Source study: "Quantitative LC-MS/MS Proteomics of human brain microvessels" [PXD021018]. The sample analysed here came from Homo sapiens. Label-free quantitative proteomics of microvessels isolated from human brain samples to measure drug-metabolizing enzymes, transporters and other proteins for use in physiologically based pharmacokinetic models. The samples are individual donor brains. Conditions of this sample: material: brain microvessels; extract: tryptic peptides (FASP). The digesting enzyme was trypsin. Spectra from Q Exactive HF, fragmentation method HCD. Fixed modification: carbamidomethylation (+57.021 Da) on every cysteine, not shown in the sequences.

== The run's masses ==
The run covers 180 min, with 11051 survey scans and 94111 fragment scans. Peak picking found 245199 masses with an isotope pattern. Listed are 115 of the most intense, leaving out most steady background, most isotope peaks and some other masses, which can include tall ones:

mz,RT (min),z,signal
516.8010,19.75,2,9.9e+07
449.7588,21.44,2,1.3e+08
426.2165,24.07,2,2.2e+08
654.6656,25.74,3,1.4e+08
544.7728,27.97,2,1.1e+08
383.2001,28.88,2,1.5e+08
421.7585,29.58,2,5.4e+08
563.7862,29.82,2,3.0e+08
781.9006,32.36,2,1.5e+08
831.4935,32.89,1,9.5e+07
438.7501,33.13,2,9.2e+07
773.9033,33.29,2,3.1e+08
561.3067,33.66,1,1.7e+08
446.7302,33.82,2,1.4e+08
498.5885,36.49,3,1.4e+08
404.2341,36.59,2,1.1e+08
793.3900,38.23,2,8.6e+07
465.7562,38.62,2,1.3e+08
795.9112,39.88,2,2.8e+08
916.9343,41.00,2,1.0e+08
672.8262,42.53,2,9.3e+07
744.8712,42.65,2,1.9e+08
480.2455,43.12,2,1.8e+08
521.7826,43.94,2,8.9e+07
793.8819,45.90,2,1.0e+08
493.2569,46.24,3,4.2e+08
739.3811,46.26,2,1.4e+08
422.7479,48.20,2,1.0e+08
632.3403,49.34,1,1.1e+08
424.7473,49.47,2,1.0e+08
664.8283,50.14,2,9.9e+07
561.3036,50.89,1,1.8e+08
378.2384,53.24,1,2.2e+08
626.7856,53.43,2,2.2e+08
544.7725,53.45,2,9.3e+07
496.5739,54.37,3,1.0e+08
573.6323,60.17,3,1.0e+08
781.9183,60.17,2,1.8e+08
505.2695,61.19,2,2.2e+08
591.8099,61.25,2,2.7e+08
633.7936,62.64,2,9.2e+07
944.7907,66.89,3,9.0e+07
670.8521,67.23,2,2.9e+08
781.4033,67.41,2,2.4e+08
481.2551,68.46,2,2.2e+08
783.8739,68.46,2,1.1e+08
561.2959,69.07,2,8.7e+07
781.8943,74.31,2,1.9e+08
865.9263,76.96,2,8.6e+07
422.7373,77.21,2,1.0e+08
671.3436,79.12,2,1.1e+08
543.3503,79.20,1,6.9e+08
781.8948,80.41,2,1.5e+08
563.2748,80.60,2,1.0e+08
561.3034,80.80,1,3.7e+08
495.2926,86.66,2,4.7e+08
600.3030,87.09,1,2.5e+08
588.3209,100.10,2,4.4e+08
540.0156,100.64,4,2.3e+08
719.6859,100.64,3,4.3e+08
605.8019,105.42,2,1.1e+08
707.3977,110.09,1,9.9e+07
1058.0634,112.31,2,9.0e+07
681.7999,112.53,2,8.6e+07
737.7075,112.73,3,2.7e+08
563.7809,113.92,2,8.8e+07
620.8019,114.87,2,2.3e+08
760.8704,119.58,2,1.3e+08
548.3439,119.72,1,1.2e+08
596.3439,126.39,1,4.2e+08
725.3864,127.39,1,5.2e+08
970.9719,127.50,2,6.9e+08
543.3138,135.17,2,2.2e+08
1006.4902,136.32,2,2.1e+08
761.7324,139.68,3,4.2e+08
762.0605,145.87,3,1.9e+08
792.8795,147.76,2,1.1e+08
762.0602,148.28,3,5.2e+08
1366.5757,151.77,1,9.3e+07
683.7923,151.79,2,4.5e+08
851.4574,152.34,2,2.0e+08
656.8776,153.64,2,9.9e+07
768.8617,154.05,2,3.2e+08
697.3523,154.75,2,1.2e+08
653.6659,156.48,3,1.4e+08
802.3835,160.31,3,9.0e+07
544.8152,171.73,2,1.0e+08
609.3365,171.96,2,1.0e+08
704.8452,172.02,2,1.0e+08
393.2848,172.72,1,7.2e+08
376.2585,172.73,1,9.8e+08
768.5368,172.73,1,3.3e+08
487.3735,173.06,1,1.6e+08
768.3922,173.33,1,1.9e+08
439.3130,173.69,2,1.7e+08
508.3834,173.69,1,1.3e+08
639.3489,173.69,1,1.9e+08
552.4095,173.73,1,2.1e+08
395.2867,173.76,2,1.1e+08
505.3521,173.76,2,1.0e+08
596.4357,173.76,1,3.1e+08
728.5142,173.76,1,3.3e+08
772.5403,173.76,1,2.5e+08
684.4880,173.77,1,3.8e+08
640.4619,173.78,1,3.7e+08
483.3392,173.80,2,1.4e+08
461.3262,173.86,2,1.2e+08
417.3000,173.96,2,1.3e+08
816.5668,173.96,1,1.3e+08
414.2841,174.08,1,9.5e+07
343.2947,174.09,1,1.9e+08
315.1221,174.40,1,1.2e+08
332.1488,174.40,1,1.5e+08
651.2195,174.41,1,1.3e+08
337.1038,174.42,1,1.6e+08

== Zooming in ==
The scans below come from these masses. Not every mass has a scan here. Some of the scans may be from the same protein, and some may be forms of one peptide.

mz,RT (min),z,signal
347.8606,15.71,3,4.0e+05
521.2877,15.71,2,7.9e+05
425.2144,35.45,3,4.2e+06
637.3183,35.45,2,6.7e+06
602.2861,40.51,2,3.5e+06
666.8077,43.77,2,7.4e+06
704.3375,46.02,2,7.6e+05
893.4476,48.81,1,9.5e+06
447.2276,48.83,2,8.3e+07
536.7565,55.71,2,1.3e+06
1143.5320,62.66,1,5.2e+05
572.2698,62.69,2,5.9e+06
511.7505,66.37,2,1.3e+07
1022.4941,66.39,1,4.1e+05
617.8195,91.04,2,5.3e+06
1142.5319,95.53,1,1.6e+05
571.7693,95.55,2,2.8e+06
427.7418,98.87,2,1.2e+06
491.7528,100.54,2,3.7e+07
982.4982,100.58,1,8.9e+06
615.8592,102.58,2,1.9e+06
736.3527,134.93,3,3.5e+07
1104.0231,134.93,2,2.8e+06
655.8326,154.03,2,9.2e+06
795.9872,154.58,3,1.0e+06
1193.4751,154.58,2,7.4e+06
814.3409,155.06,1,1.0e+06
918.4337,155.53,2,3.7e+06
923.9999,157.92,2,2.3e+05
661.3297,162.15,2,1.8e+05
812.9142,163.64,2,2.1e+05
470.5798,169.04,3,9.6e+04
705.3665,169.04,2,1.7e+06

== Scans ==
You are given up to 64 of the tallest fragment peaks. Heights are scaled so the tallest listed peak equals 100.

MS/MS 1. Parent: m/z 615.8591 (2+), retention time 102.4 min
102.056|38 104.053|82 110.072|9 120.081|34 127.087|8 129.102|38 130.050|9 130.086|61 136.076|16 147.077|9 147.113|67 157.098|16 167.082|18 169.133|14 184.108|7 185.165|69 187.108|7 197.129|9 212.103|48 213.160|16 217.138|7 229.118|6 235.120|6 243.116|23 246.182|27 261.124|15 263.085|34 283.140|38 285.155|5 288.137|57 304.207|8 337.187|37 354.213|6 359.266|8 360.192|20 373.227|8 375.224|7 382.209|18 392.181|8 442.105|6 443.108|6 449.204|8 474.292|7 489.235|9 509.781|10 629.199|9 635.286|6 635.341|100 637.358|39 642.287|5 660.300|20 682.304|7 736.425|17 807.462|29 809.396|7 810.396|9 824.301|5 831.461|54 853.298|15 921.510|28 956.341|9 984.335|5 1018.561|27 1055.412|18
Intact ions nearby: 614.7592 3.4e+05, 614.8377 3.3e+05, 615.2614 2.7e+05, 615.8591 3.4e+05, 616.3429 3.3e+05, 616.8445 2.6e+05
Marked peaks: 147.113 = y_1 +K; 246.182 = y_2 +V; 359.266 = y_3 +I; 474.292 = y_4 +D; 637.358 = y_5 +Y; 736.425 = y_6 +V; 807.462 = y_7 +A; 921.510 = y_8 +N; 1018.561 = y_9 +P; 509.781 = y_9(2+); 213.160 = b_2 +LV; 129.102 = y_1-18; 130.086 = y_1-17; 185.165 = a_2; 283.140 = PNA internal; 285.155 = NAV internal; 382.209 = VPNA internal; 392.181 = YDI internal; 449.204 = AVYD internal; 660.300 = PNAVYD internal; 136.076 = imm Y
Candidate peptides: {"LVPNAVYDIVK": 0.99}

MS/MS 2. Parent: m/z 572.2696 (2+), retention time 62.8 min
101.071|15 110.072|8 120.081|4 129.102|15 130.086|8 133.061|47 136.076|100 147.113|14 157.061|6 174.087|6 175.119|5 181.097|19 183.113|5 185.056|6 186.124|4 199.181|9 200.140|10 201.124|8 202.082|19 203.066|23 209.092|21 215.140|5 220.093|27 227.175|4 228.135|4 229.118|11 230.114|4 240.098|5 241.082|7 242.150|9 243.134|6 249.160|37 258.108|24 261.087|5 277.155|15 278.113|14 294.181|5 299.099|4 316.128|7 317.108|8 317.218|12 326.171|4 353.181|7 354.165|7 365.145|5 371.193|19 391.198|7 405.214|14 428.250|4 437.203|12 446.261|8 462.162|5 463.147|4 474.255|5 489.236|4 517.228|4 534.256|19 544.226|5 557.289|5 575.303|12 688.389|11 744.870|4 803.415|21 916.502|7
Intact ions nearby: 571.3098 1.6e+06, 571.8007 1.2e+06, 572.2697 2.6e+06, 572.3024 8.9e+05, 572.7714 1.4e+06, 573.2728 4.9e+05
Marked peaks: 133.061 = y_1 +N; 220.093 = y_2 +S; 277.155 = b_2 +YL; 405.214 = b_3 +Q; 534.256 = b_4 +E; 202.082 = y_2-18; 203.066 = y_2-17; 316.128 = y_3-18; 317.108 = y_3-17; 517.228 = b_4-17; 249.160 = a_2; 215.140 = EI-28 internal; 230.114 = QE-28 internal; 240.098 = QE-18 internal; 242.150 = LQ internal; 243.134 = EI internal; 258.108 = QE internal; 278.113 = YN internal; 353.181 = LQE-18 internal; 365.145 = YNS internal; 371.193 = LQE internal; 391.198 = IYN internal; 101.071 = imm Q; 136.076 = imm Y
Candidate peptides: {"YLQEIYNSN": 0.98}

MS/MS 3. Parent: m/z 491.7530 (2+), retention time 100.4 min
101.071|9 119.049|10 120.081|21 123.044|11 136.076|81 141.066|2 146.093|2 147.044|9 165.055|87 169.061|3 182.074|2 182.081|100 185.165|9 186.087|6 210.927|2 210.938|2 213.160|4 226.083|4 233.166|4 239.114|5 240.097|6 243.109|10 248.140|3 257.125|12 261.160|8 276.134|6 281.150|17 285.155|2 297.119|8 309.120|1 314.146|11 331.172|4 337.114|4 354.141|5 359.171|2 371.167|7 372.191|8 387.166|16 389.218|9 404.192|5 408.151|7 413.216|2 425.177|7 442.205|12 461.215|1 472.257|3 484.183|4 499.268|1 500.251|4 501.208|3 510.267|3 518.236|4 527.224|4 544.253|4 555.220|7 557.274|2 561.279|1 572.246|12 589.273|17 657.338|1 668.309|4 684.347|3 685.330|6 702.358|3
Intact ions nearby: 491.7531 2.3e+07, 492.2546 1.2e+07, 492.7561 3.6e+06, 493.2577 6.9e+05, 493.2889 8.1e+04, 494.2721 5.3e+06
Marked peaks: 182.081 = y_1 +Y; 281.150 = y_2 +V; 186.087 = b_2 +AN; 314.146 = b_3 +Q; 442.205 = b_4 +Q; 589.273 = b_5 +F; 702.358 = b_6 +L; 169.061 = b_2-17; 297.119 = b_3-17; 425.177 = b_4-17; 572.246 = b_5-17; 684.347 = b_6-18; 685.330 = b_6-17; 561.279 = a_5; 185.165 = LV-28 internal; 213.160 = LV internal; 233.166 = FL-28 internal; 243.109 = NQ internal; 248.140 = QF-28 internal; 257.125 = QQ internal; 261.160 = FL internal; 276.134 = QF internal; 371.167 = NQQ internal; 389.218 = QFL internal; 404.192 = QQF internal; 518.236 = NQQF internal; 101.071 = imm Q; 120.081 = imm F; 136.076 = imm Y
Candidate peptides: {"ANQQFLVY": 0.99}

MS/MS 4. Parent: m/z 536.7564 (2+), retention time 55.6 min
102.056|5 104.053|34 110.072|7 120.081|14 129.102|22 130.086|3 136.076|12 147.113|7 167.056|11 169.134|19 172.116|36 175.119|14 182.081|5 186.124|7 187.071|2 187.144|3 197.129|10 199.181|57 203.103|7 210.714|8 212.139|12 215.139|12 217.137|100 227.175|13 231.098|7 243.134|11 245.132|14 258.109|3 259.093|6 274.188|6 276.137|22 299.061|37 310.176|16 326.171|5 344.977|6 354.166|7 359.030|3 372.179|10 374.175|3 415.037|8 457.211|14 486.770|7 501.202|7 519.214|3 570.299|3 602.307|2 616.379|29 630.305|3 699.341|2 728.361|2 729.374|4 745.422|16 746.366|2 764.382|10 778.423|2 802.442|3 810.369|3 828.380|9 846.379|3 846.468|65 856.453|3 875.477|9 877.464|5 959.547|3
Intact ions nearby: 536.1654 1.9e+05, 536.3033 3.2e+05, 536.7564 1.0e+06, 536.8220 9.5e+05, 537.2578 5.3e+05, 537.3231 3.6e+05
Marked peaks: 182.081 = y_1 +Y; 310.176 = y_2 +K; 457.211 = y_3 +M[Oxidation]; 570.299 = y_4 +I; 699.341 = y_5 +E; 828.380 = y_6 +E; 245.132 = b_2 +ML; 374.175 = b_3 +E; 764.382 = y_6-64; 810.369 = y_6-18; 877.464 = y_7-64; 217.137 = a_2; 354.166 = LEE-18 internal; 372.179 = LEE internal; 519.214 = EEIM[Oxidation] internal; 102.056 = imm E; 104.053 = imm M; 136.076 = imm Y
Candidate peptides: {"MLEEIM[Oxidation]KY": 0.90}

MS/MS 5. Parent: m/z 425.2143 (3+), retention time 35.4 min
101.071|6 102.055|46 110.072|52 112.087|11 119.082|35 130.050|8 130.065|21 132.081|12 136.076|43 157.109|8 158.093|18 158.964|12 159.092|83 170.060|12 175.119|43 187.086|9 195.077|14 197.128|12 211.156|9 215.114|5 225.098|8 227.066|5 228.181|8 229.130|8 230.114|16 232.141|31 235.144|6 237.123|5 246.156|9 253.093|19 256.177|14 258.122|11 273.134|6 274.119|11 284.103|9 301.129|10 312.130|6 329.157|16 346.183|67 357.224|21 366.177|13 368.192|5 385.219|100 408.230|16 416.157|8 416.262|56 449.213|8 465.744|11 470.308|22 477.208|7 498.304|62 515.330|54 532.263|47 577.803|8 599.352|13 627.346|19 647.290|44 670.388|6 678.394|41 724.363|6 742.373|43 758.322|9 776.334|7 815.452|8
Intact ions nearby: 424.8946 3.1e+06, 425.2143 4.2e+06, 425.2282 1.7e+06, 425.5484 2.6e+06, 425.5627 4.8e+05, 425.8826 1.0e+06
Marked peaks: 175.119 = y_1 +R; 232.141 = y_2 +G; 346.183 = y_3 +N; 532.263 = y_4 +W; 647.290 = y_5 +D; 776.334 = y_6 +E; 256.177 = b_2 +RV; 385.219 = b_3 +E; 498.304 = b_4 +L; 627.346 = b_5 +E; 742.373 = b_6 +D; 157.109 = y_1-18; 158.093 = y_1-17; 215.114 = y_2-17; 329.157 = y_3-17; 258.122 = y_4-17(2+); 758.322 = y_6-18; 368.192 = b_3-17; 724.363 = b_6-18; 228.181 = a_2; 357.224 = a_3; 470.308 = a_4; 599.352 = a_5; 273.134 = WN-28 internal; 301.129 = WN internal; 416.157 = DWN internal; 102.055 = imm E; 112.087 = imm R-17; 159.092 = imm W
Candidate peptides: {"RVELEDWNGR": 0.99}

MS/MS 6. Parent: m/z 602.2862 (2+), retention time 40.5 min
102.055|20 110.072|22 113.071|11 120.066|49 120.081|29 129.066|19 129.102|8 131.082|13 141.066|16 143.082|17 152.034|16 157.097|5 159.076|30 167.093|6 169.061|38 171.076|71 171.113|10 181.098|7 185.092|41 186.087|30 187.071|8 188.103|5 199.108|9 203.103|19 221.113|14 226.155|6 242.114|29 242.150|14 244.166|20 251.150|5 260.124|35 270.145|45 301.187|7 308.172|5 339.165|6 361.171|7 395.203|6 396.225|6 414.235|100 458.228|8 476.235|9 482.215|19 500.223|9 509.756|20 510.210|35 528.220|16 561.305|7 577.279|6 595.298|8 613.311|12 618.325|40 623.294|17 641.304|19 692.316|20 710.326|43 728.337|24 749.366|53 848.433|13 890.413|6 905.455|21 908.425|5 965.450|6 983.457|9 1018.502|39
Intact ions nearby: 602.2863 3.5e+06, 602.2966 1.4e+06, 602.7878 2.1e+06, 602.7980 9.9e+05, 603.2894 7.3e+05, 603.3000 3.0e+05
Marked peaks: 120.066 = y_1 +T; 221.113 = y_2 +T; 476.235 = y_5 +PTG; 187.071 = b_2 +EG; 528.220 = b_5 +FGH; 641.304 = b_6 +L; 728.337 = b_7 +S; 983.457 = b_10 +PTG; 203.103 = y_2-18; 260.124 = y_3-18; 361.171 = y_4-18; 458.228 = y_5-18; 169.061 = b_2-18; 510.210 = b_5-18; 623.294 = b_6-18; 710.326 = b_7-18; 908.425 = b_9-18; 965.450 = b_10-18; 102.055 = a_1; 159.076 = a_2; 500.223 = a_5; 613.311 = a_6; 308.172 = GHL internal; 395.203 = GHLS internal; 110.072 = imm H; 120.081 = imm F
Candidate peptides: {"EGFGHLSPTGTT": 0.99}

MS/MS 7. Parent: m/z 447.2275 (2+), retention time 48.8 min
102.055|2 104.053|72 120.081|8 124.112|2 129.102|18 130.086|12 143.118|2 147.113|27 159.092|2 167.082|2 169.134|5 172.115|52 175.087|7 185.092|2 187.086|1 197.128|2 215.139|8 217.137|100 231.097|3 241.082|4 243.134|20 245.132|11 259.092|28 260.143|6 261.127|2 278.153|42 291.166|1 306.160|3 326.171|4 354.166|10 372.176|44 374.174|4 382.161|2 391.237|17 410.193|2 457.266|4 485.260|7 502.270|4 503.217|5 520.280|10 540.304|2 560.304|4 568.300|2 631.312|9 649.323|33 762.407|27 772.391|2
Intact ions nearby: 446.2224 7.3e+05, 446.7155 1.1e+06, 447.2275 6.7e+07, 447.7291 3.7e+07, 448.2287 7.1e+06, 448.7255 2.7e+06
Relative to scan 4, the neutral mass is about 179.06 Da lighter. Shared peaks include that scan's b_2 and b_3. Shifted by that mass: that scan's y_3 to 278.153 (y_2 here), y_4 to 391.237 (y_3 here), y_5 to 520.280 (y_4 here), y_6 to 649.323 (y_5 here).
Marked peaks: 147.113 = y_1 +K; 278.153 = y_2 +M; 391.237 = y_3 +I; 520.280 = y_4 +E; 649.323 = y_5 +E; 762.407 = y_6 +L; 245.132 = b_2 +ML; 374.174 = b_3 +E; 503.217 = b_4 +E; 129.102 = y_1-18; 130.086 = y_1-17; 260.143 = y_2-18; 261.127 = y_2-17; 502.270 = y_4-18; 631.312 = y_5-18; 217.137 = a_2; 215.139 = LE-28 internal; 231.097 = EE-28 internal; 241.082 = EE-18 internal; 243.134 = LE internal; 259.092 = EE internal; 354.166 = LEE-18 internal; 372.176 = LEE internal; 485.260 = LEEI internal; 102.055 = imm E; 104.053 = imm M
Candidate peptides: {"MLEEIMK": 0.99}

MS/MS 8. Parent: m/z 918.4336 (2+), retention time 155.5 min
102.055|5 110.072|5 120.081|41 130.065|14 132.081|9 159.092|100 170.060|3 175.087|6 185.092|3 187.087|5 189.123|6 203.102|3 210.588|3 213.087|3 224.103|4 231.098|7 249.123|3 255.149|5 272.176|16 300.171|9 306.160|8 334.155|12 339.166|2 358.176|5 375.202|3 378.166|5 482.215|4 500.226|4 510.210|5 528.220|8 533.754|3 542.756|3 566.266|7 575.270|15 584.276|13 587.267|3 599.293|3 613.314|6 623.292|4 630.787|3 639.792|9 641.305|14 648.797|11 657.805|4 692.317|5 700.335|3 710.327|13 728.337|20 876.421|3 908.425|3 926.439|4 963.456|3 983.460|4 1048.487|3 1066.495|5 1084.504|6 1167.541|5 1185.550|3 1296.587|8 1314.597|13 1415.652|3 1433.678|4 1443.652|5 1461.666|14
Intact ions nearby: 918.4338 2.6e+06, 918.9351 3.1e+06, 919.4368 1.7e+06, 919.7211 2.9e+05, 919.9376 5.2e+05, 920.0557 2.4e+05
Compared with scan 6, the neutral mass is about 632.29 Da heavier. Recurring here: scan 6's b_5, b_6, b_7 and b_10.
Marked peaks: 189.123 = y_2 +LG; 375.202 = y_3 +W; 528.220 = b_5; 641.305 = b_6 +L; 728.337 = b_7 +S; 926.439 = b_9 +PT; 983.460 = b_10 +G; 1084.504 = b_11 +T; 542.756 = b_11(2+); 1185.550 = b_12 +T; 1314.597 = b_13 +E; 657.805 = b_13(2+); 1461.666 = b_14 +F; 510.210 = b_5-18; 623.292 = b_6-18; 710.327 = b_7-18; 908.425 = b_9-18; 1066.495 = b_11-18; 533.754 = b_11-18(2+); 1167.541 = b_12-18; 584.276 = b_12-18(2+); 1296.587 = b_13-18; 648.797 = b_13-18(2+); 1443.652 = b_14-18; 102.055 = a_1; 500.226 = a_5; 613.314 = a_6; 1433.678 = a_14; 185.092 = SP internal; 203.102 = TT internal; 213.087 = TE-18 internal; 231.098 = TE internal; 272.176 = WL-28 internal; 300.171 = WL internal; 306.160 = FW-28 internal; 334.155 = FW internal; 378.166 = TEF internal; 587.267 = PTGTTE internal; 110.072 = imm H; 120.081 = imm F; 159.092 = imm W
Candidate peptides: {"EGFGHLSPTGTTEFWLG": 0.99}

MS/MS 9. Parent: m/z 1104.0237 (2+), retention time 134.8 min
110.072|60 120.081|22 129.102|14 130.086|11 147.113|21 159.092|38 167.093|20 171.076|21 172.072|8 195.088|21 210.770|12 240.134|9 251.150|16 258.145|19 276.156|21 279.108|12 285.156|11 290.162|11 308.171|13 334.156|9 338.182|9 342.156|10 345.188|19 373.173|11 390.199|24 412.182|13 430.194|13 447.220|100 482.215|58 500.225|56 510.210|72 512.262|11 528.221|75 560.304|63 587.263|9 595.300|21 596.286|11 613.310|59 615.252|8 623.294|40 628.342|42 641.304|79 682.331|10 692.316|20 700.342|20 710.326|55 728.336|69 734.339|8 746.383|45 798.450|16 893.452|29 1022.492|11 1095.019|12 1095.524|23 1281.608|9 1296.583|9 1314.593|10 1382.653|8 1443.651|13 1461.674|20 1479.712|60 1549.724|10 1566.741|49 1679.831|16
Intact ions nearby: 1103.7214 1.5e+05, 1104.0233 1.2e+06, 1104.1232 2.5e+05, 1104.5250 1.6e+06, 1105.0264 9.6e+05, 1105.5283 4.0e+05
Against scan 8, this peptide measures about 371.18 Da heavier. The peaks in common include scan 8's b_5, b_6, b_7, b_13 and b_14. Moved by the same mass: scan 8's y_2 to 560.304 (y_5 here), y_3 to 746.383 (y_6 here).
Marked peaks: 147.113 = y_1 +K; 276.156 = y_2 +E; 390.199 = y_3 +N; 447.220 = y_4 +G; 560.304 = y_5 +L; 746.383 = y_6 +W; 893.452 = y_7 +F; 1022.492 = y_8 +E; 1281.608 = y_11 +GTT; 1382.653 = y_12 +T; 1479.712 = y_13 +P; 1566.741 = y_14 +S; 1679.831 = y_15 +L; 528.221 = b_5; 641.304 = b_6 +L; 728.336 = b_7 +S; 1314.593 = b_13; 1461.674 = b_14 +F; 129.102 = y_1-18; 130.086 = y_1-17; 258.145 = y_2-18; 373.173 = y_3-17; 430.194 = y_4-17; 1549.724 = y_14-17; 510.210 = b_5-18; 623.294 = b_6-18; 710.326 = b_7-18; 1296.583 = b_13-18; 1443.651 = b_14-18; 500.225 = a_5; 613.310 = a_6; 700.342 = a_7; 1095.019 = p-18(2+); 167.093 = GH-28 internal; 172.072 = GN internal; 195.088 = GH internal; 251.150 = HL internal; 285.156 = LGN internal; 308.171 = GHL internal; 334.156 = FW internal; 338.182 = HLS internal; 342.156 = FGH internal; 587.263 = PTGTTE internal; 110.072 = imm H; 120.081 = imm F; 159.092 = imm W; 1095.524 = p-18(2+) iso1
Candidate peptides: {"EGFGHLSPTGTTEFWLGNEK": 0.99}

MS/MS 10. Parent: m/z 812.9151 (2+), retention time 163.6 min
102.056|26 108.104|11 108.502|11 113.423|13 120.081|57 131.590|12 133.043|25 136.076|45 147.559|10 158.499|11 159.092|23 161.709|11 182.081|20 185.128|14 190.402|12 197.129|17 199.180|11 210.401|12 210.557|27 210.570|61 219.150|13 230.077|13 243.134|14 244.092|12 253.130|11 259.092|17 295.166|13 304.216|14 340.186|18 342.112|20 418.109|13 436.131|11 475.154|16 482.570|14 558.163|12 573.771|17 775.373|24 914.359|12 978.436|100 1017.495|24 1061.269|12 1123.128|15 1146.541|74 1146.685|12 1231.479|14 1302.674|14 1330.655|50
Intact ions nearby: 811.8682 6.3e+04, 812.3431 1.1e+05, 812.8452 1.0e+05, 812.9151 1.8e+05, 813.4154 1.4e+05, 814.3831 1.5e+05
Marked peaks: 182.081 = y_1 +Y; 295.166 = y_2 +L; 775.373 = b_6; 1017.495 = b_8 +LE; 1146.541 = b_9 +E; 573.771 = b_9(2+); 1330.655 = b_11 +LA; 1302.674 = a_11; 102.056 = imm E; 120.081 = imm F; 136.076 = imm Y
Candidate peptides: {"FRLENDLEELALY": 0.80}

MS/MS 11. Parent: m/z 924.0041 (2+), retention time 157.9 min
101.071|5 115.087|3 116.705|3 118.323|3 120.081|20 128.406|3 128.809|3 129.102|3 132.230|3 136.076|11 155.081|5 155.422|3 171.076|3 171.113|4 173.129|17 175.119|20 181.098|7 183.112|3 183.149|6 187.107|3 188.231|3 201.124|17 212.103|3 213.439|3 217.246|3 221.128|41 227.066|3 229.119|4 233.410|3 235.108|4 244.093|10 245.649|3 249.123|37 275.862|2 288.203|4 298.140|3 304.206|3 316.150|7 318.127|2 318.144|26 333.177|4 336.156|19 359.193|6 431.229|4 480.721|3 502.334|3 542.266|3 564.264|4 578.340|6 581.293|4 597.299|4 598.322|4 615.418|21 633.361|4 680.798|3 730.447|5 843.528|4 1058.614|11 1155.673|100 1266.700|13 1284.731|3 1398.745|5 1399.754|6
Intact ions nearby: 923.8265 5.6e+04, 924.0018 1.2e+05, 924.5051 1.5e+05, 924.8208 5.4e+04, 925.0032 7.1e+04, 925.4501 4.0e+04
Marked peaks: 175.119 = y_1 +R; 288.203 = y_2 +I; 502.334 = y_4 +TL; 615.418 = y_5 +L; 730.447 = y_6 +D; 843.528 = y_7 +L; 1058.614 = y_10 +GGT; 1155.673 = y_11 +P; 578.340 = y_11(2+); 1398.745 = y_13 +DQ; 249.123 = b_2 +TF; 336.156 = b_3 +S; 564.264 = b_5 +LD; 1266.700 = y_12-17; 633.361 = y_12-18(2+); 318.144 = b_3-18; 431.229 = b_4-18; 221.128 = a_2; 155.081 = PG internal; 173.129 = SL-28 internal; 183.112 = SL-18 internal; 201.124 = SL internal; 212.103 = PGG internal; 229.119 = LD internal; 235.108 = FS internal; 244.093 = DQ internal; 298.140 = SLD-18 internal; 316.150 = SLD internal; 101.071 = imm Q; 120.081 = imm F; 1399.754 = y_13 iso1
Candidate peptides: {"TFSLDQPGGTLDLTLIR": 0.99}

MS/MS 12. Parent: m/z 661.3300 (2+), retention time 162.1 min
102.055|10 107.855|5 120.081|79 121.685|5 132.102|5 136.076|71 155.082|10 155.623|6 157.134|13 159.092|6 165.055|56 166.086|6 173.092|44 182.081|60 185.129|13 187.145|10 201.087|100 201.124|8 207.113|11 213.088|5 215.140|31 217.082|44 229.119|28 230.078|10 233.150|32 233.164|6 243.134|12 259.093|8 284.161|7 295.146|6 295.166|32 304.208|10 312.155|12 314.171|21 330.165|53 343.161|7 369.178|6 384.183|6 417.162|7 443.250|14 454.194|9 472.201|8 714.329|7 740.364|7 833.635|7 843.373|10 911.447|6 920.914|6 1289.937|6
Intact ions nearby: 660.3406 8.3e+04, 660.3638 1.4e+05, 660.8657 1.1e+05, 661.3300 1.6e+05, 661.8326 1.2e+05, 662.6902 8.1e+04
Marked peaks: 182.081 = y_1 +Y; 295.166 = y_2 +L; 243.134 = b_2 +LE; 472.201 = b_4 +ND; 714.329 = b_6 +LE; 843.373 = b_7 +E; 454.194 = b_4-18; 215.140 = a_2; 314.171 = ELA internal; 343.161 = NDL internal; 102.055 = imm E; 136.076 = imm Y
Candidate peptides: {"LENDLEELALY": 0.99}

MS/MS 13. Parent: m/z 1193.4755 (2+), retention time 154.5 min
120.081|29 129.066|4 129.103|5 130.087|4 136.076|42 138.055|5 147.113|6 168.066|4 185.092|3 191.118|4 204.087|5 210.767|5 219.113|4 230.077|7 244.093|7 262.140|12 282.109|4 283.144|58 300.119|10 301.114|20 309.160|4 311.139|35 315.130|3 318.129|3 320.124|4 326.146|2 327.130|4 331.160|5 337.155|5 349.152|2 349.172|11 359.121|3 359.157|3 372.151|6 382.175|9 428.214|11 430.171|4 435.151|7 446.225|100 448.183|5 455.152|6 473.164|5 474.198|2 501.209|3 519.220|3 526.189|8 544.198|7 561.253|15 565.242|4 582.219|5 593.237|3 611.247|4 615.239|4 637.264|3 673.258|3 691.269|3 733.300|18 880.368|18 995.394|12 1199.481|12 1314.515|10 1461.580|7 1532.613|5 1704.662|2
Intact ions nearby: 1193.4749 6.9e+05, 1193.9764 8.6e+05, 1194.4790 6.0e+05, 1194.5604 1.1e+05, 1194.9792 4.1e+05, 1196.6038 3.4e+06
Marked peaks: 147.113 = y_1 +K; 262.140 = y_2 +D; 349.172 = y_3 +S; 446.225 = y_4 +P; 561.253 = y_5 +D; 733.300 = y_7 +GD; 880.368 = y_8 +F; 995.394 = y_9 +D; 1199.481 = y_11 +GF; 1314.515 = y_12 +D; 1461.580 = y_13 +F; 1532.613 = y_14 +A; 1704.662 = y_16 +GD; 311.139 = b_2 +YF; 382.175 = b_3 +A; 611.247 = b_6 +GGD; 129.103 = y_1-18; 130.087 = y_1-17; 331.160 = y_3-18; 428.214 = y_4-18; 593.237 = b_6-18; 283.144 = a_2; 129.066 = AG internal; 185.092 = PS internal; 191.118 = FA-28 internal; 219.113 = FA internal; 230.077 = GGD internal; 244.093 = GDA internal; 282.109 = DPS-18 internal; 300.119 = DPS internal; 301.114 = AGGD internal; 315.130 = AGDA internal; 320.124 = FDG internal; 359.121 = DAGD internal; 435.151 = DGFD internal; 120.081 = imm F; 136.076 = imm Y
Candidate peptides: {"YFAGGDAGDAFDGFDFGDDPSDK": 0.99}

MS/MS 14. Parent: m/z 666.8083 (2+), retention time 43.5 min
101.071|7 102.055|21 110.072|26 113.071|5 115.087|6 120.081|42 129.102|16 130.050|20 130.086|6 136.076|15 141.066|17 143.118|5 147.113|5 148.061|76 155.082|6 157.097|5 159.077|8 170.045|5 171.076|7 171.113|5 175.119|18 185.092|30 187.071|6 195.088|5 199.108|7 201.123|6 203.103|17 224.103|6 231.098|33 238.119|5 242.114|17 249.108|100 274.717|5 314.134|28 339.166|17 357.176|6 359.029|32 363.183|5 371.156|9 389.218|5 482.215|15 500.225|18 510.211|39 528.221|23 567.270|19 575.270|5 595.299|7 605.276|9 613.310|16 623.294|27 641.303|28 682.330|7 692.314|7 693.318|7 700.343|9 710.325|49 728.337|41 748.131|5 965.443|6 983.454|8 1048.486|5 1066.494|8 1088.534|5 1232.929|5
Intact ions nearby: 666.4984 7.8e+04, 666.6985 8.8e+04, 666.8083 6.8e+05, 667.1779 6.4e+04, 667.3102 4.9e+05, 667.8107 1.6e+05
Relative to scan 6, this peptide measures about 129.04 Da heavier. Recurring here: that scan's b_2, b_5, b_6, b_7 and b_10. Moved by the same mass: scan 6's y_1 to 249.108 (y_2 here), y_5 to 605.276 (y_6 here).
Marked peaks: 148.061 = y_1 +E; 249.108 = y_2 +T; 605.276 = y_6; 692.314 = y_7 +S; 187.071 = b_2 +EG; 528.221 = b_5 +FGH; 641.303 = b_6 +L; 728.337 = b_7 +S; 983.454 = b_10 +PTG; 130.050 = y_1-18; 231.098 = y_2-18; 510.211 = b_5-18; 623.294 = b_6-18; 710.325 = b_7-18; 965.443 = b_10-18; 1066.494 = b_11-18; 102.055 = a_1; 159.077 = a_2; 500.225 = a_5; 613.310 = a_6; 700.343 = a_7; 157.097 = SP-28 internal; 171.113 = PT-28 internal; 185.092 = SP internal; 195.088 = GH internal; 199.108 = PT internal; 201.123 = LS internal; 203.103 = TT internal; 357.176 = PTGT internal; 110.072 = imm H; 120.081 = imm F
Candidate peptides: {"EGFGHLSPTGTTE": 0.99}

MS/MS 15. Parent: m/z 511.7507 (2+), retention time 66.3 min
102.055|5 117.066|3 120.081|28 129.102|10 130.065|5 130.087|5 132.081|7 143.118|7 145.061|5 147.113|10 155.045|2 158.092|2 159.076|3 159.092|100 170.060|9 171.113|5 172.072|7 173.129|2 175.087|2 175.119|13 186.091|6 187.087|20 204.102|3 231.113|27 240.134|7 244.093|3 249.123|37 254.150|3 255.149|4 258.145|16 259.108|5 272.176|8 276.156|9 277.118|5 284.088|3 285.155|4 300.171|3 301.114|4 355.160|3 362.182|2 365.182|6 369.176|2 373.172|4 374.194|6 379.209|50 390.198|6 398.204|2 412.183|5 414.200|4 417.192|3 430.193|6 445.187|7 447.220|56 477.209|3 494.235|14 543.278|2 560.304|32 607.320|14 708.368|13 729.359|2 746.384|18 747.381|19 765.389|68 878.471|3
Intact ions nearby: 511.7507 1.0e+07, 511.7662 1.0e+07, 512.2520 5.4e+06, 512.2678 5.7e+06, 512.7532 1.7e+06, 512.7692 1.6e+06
Against scan 9, the neutral mass is about 1184.55 Da lighter. Recurring here: that scan's y_1, y_2, y_3, y_4, y_5 and y_6.
Marked peaks: 147.113 = y_1 +K; 276.156 = y_2 +E; 390.198 = y_3 +N; 447.220 = y_4 +G; 560.304 = y_5 +L; 746.384 = y_6 +W; 277.118 = b_2 +EF; 129.102 = y_1-18; 130.087 = y_1-17; 258.145 = y_2-18; 373.172 = y_3-17; 430.193 = y_4-17; 543.278 = y_5-17; 729.359 = y_6-17; 365.182 = y_6-17(2+); 259.108 = b_2-18; 445.187 = b_3-18; 102.055 = a_1; 249.123 = a_2; 143.118 = LG-28 internal; 171.113 = LG internal; 172.072 = GN internal; 244.093 = NE internal; 272.176 = WL-28 internal; 285.155 = LGN internal; 300.171 = WL internal; 301.114 = GNE internal; 414.200 = LGNE internal; 120.081 = imm F; 159.092 = imm W
Candidate peptides: {"EFWLGNEK": 0.99}

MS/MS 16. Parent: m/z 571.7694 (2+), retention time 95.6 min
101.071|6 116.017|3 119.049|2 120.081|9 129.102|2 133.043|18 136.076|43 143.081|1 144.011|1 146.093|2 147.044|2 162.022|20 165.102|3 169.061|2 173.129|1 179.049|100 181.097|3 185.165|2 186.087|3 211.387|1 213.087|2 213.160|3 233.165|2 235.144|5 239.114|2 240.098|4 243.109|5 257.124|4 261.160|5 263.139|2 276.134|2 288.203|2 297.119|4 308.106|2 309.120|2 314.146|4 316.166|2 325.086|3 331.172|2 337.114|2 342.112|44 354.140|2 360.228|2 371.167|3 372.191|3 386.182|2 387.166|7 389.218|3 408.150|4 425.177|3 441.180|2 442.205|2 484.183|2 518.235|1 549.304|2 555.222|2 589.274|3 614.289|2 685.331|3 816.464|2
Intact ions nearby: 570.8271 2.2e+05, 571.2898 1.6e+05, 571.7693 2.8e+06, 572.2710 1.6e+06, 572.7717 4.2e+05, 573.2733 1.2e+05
Against scan 3, this peptide measures about 160.03 Da heavier. Shared peaks include that scan's b_2, b_3, b_4 and b_5. Shifted by that mass: scan 3's y_1 to 342.112 (y_2 here), y_2 to 441.180 (y_3 here).
Marked peaks: 179.049 = y_1 +C; 342.112 = y_2 +Y; 441.180 = y_3 +V; 186.087 = b_2 +AN; 314.146 = b_3 +Q; 442.205 = b_4 +Q; 589.274 = b_5 +F; 169.061 = b_2-17; 297.119 = b_3-17; 425.177 = b_4-17; 685.331 = b_6-17; 185.165 = LV-28 internal; 213.160 = LV internal; 233.165 = FL-28 internal; 235.144 = VY-28 internal; 243.109 = NQ internal; 257.124 = QQ internal; 261.160 = FL internal; 263.139 = VY internal; 276.134 = QF internal; 360.228 = FLV internal; 371.167 = NQQ internal; 389.218 = QFL internal; 518.235 = NQQF internal; 101.071 = imm Q; 120.081 = imm F; 133.043 = imm C(cam); 136.076 = imm Y
Candidate peptides: {"ANQQFLVYC": 0.99}

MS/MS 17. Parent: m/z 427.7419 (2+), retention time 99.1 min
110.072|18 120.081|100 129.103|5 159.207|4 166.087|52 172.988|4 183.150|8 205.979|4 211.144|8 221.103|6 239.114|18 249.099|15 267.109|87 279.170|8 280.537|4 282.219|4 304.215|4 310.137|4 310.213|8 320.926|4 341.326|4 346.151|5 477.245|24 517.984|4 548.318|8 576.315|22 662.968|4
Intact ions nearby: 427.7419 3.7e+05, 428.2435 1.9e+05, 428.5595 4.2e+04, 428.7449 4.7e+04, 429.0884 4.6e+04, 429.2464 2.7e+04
Marked peaks: 166.087 = y_1 +F; 279.170 = y_2 +L; 267.109 = b_2 +HE; 477.245 = b_4 +PL; 576.315 = b_5 +V; 249.099 = b_2-18; 346.151 = b_3-18; 239.114 = a_2; 548.318 = a_5; 183.150 = PL-28 internal; 211.144 = PL internal; 310.213 = PLV internal; 110.072 = imm H; 120.081 = imm F
Candidate peptides: {"HEPLVLF": 0.95}

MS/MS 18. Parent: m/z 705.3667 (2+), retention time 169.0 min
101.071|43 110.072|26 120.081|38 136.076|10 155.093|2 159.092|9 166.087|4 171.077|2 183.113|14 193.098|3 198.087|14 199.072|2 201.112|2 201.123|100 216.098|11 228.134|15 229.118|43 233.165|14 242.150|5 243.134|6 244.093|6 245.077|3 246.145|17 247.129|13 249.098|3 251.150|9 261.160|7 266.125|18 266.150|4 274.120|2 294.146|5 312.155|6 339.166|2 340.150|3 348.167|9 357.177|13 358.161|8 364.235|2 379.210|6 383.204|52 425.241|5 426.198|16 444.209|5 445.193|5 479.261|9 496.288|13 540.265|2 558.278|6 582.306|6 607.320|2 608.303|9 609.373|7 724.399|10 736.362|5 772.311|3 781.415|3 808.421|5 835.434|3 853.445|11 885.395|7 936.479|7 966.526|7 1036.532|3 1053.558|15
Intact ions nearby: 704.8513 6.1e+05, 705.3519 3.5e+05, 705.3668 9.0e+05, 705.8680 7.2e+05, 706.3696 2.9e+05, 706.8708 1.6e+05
Marked peaks: 246.145 = y_2 +QV; 383.204 = y_3 +H; 496.288 = y_4 +L; 609.373 = y_5 +I; 724.399 = y_6 +D; 853.445 = y_7 +E; 966.526 = y_8 +L; 1053.558 = y_9 +S; 229.118 = b_2 +DL; 357.177 = b_3 +Q; 444.209 = b_4 +S; 228.134 = y_2-18; 479.261 = y_4-17; 835.434 = y_7-18; 1036.532 = y_9-17; 582.306 = y_10-18(2+); 339.166 = b_3-18; 340.150 = b_3-17; 426.198 = b_4-18; 540.265 = b_5-17; 201.123 = a_2; 198.087 = QS-18 internal; 216.098 = QS internal; 242.150 = LQ internal; 243.134 = LE internal; 245.077 = ED internal; 251.150 = LH internal; 266.125 = HQ internal; 358.161 = LED internal; 364.235 = ILH internal; 379.210 = LHQ internal; 445.193 = SLED internal; 101.071 = imm Q; 110.072 = imm H
Candidate peptides: {"DLQSLEDILHQV": 0.99}

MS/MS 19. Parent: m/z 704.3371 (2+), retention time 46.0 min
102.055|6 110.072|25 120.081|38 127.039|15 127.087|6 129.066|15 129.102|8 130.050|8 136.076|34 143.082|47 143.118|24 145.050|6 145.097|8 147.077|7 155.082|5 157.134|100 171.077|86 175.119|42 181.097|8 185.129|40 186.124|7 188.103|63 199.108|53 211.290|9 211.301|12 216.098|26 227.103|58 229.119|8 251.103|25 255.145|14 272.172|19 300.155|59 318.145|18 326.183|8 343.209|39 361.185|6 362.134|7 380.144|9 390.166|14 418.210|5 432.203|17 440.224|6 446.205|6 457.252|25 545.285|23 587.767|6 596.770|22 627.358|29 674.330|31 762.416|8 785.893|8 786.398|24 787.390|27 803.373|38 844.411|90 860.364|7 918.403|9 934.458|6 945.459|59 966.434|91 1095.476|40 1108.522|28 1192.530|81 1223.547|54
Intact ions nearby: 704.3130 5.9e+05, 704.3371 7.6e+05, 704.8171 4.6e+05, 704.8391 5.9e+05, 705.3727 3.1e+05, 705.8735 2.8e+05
Marked peaks: 175.119 = y_1 +R; 343.209 = y_3 +PA; 457.252 = y_4 +N; 627.358 = y_6 +GI; 787.390 = y_7 +C; 844.411 = y_8 +G; 945.459 = y_9 +T; 1108.522 = y_10 +Y; 1223.547 = y_11 +D; 185.129 = b_2 +AI; 300.155 = b_3 +D; 326.183 = y_3-17; 440.224 = y_4-17; 157.134 = a_2; 362.134 = DYT-18 internal; 380.144 = DYT internal; 136.076 = imm Y
Candidate peptides: {"AIDYTGCGINPAR": 0.99}

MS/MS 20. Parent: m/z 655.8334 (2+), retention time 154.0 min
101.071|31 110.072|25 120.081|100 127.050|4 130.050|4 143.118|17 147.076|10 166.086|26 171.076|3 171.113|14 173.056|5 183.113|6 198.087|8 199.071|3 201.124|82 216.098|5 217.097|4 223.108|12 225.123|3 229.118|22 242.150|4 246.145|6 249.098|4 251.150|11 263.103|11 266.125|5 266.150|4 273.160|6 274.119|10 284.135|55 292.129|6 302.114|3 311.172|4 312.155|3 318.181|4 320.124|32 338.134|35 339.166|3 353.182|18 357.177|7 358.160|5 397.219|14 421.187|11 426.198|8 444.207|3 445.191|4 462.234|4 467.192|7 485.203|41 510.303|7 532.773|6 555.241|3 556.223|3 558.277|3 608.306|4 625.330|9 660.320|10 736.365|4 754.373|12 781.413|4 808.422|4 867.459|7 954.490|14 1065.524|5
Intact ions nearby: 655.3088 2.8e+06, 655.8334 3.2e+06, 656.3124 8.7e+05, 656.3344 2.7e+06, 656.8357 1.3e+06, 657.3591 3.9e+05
Against scan 18, the neutral mass is about 99.07 Da lighter. The peaks in common include scan 18's b_2, b_3 and b_4. Moved by the same mass: scan 18's y_2 to 147.076 (y_1 here), y_3 to 284.135 (y_2 here), y_4 to 397.219 (y_3 here), y_5 to 510.303 (y_4 here), y_6 to 625.330 (y_5 here).
Marked peaks: 147.076 = y_1 +Q; 284.135 = y_2 +H; 397.219 = y_3 +L; 510.303 = y_4 +I; 625.330 = y_5 +D; 754.373 = y_6 +E; 867.459 = y_7 +L; 954.490 = y_8 +S; 229.118 = b_2 +DL; 357.177 = b_3 +Q; 444.207 = b_4 +S; 130.050 = y_1-17; 266.125 = y_2-18; 608.306 = y_5-17; 736.365 = y_6-18; 1065.524 = y_9-17; 532.773 = y_9-18(2+); 339.166 = b_3-18; 426.198 = b_4-18; 201.124 = a_2; 358.160 = LED internal; 445.191 = SLED internal; 101.071 = imm Q; 110.072 = imm H
Candidate peptides: {"DLQSLEDILHQ": 0.99}

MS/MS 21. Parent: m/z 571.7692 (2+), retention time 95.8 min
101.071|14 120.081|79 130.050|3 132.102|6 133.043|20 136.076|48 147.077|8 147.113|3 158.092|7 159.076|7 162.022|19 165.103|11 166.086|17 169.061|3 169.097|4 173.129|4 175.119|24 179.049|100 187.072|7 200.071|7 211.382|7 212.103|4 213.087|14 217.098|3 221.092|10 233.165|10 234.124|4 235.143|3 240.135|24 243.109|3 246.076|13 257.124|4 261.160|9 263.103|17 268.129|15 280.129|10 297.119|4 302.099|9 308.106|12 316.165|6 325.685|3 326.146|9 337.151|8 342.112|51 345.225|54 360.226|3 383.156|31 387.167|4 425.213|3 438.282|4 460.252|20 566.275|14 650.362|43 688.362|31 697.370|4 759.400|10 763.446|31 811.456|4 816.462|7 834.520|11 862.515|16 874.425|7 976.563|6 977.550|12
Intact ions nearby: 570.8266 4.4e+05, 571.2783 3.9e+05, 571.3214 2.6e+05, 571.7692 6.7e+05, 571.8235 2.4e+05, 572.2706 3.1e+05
Marked peaks: 179.049 = y_1 +C; 342.112 = y_2 +Y; 169.061 = b_2-17; 297.119 = b_3-17; 158.092 = a_2; 360.226 = FLV internal; 101.071 = imm Q; 120.081 = imm F; 133.043 = imm C(cam); 136.076 = imm Y
Candidate peptides: {"ANQQFLVYC": 0.30}

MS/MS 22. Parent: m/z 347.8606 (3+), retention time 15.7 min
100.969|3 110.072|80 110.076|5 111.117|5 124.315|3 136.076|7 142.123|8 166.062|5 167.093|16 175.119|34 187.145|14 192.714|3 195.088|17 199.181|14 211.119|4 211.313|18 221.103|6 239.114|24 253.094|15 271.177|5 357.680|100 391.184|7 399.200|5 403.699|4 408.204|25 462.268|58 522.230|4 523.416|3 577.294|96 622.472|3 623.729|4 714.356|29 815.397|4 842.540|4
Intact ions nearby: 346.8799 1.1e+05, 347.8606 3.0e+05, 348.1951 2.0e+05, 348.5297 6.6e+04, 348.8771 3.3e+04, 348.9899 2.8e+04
Marked peaks: 175.119 = y_1 +R; 462.268 = y_4 +SSI; 577.294 = y_5 +D; 714.356 = y_6 +H; 357.680 = y_6(2+); 815.397 = y_7 +T; 408.204 = y_7(2+); 271.177 = y_2-17; 399.200 = y_7-18(2+); 199.181 = a_2; 211.119 = TH-28 internal; 221.103 = TH-18 internal; 239.114 = TH internal; 253.094 = HD internal; 110.072 = imm H
Candidate peptides: {"ILTHDSSIR": 0.99}

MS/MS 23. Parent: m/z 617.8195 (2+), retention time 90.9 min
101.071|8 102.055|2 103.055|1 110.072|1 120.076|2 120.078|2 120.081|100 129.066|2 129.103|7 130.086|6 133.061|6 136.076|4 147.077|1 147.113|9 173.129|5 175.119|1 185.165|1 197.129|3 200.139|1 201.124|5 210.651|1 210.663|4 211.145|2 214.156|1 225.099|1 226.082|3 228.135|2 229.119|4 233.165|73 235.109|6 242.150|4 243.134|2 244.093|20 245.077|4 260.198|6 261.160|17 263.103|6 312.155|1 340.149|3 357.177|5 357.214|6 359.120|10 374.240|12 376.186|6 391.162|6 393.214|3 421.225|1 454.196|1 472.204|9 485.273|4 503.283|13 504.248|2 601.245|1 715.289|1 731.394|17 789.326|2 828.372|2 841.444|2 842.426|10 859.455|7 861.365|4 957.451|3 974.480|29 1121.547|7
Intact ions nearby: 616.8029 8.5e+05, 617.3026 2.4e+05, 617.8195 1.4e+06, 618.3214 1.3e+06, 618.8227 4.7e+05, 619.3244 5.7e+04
Marked peaks: 147.113 = y_1 +K; 260.198 = y_2 +L; 374.240 = y_3 +N; 503.283 = y_4 +E; 731.394 = y_6 +ID; 859.455 = y_7 +Q; 974.480 = y_8 +D; 1121.547 = y_9 +F; 261.160 = b_2 +LF; 376.186 = b_3 +D; 504.248 = b_4 +Q; 129.103 = y_1-18; 130.086 = y_1-17; 357.214 = y_3-17; 485.273 = y_4-18; 841.444 = y_7-18; 842.426 = y_7-17; 421.225 = y_7-18(2+); 957.451 = y_8-17; 233.165 = a_2; 200.139 = NL-28 internal; 201.124 = ID-28 internal; 214.156 = QI-28 internal; 228.135 = NL internal; 229.119 = ID internal; 235.109 = FD-28 internal; 242.150 = QI internal; 244.093 = DQ internal; 245.077 = DE internal; 263.103 = FD internal; 357.177 = DQI internal; 359.120 = DEN internal; 391.162 = FDQ internal; 472.204 = DQID internal; 101.071 = imm Q; 102.055 = imm E; 120.081 = imm F
Candidate peptides: {"LFDQIDENLK": 0.99}

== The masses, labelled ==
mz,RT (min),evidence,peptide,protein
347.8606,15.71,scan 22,ILTHDSSIR,FGG
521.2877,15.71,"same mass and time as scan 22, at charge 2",ILTHDSSIR,FGG
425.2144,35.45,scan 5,RVELEDWNGR,FGG
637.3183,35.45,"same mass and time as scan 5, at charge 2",RVELEDWNGR,FGG
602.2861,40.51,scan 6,EGFGHLSPTGTT,FGG
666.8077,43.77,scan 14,EGFGHLSPTGTTE,FGG
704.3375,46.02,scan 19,AIDYTGCGINPAR,AQP1
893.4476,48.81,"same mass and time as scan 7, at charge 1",MLEEIMK,FGG
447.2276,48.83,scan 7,MLEEIMK,FGG
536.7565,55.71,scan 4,MLEEIM[Oxidation]KY,FGG
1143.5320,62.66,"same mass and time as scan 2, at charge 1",YLQEIYNSN,FGG
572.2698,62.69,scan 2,YLQEIYNSN,FGG
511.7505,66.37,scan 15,EFWLGNEK,FGG
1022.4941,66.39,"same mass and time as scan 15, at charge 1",EFWLGNEK,FGG
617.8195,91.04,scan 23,LFDQIDENLK,ERLIN2 (or a close relative)
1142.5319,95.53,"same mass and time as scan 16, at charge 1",ANQQFLVYC,FGG
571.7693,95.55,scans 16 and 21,ANQQFLVYC,FGG
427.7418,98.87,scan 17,HEPLVLF,TRIM28
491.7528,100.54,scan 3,ANQQFLVY,FGG
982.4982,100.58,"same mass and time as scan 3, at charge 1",ANQQFLVY,FGG
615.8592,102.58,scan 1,LVPNAVYDIVK,ERLIN2
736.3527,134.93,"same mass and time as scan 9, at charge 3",EGFGHLSPTGTTEFWLGNEK,FGG
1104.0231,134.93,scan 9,EGFGHLSPTGTTEFWLGNEK,FGG
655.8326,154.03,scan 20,DLQSLEDILHQ,FGG
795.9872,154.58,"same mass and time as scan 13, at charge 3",YFAGGDAGDAFDGFDFGDDPSDK,FGG
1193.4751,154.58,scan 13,YFAGGDAGDAFDGFDFGDDPSDK,FGG
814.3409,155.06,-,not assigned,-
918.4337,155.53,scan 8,EGFGHLSPTGTTEFWLG,FGG
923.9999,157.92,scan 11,TFSLDQPGGTLDLTLIR,TRIM28
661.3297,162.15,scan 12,LENDLEELALY,COASY
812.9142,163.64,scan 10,FRLENDLEELALY (uncertain),"COASY, if the peptide is right"
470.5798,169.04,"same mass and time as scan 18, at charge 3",DLQSLEDILHQV,FGG
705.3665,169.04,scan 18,DLQSLEDILHQV,FGG

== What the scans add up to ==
- Scans 1 and 23: 2 peptides of Erlin-2 (ERLIN2, O94905). These scans cover residues 95-105 and 140-149 of its 339 residues. 1 of the peptides could also come from a close relative.
- Scans 2, 3, 4, 5, 6, 7, 8, 9, 13, 14, 15, 16, 18, 20 and 22: 15 peptides of Fibrinogen gamma chain (FGG, P02679). These scans cover residues 65-76, 115-122, 126-143, 200-208, 239-258, 273-282 and 306-328 of its 453 residues. Scan 21 may belong here too.
- Scans 11 and 17: 2 peptides of Transcription intermediary factor 1-beta (TRIM28, Q13263). These scans cover residues 214-220 and 728-744 of its 835 residues.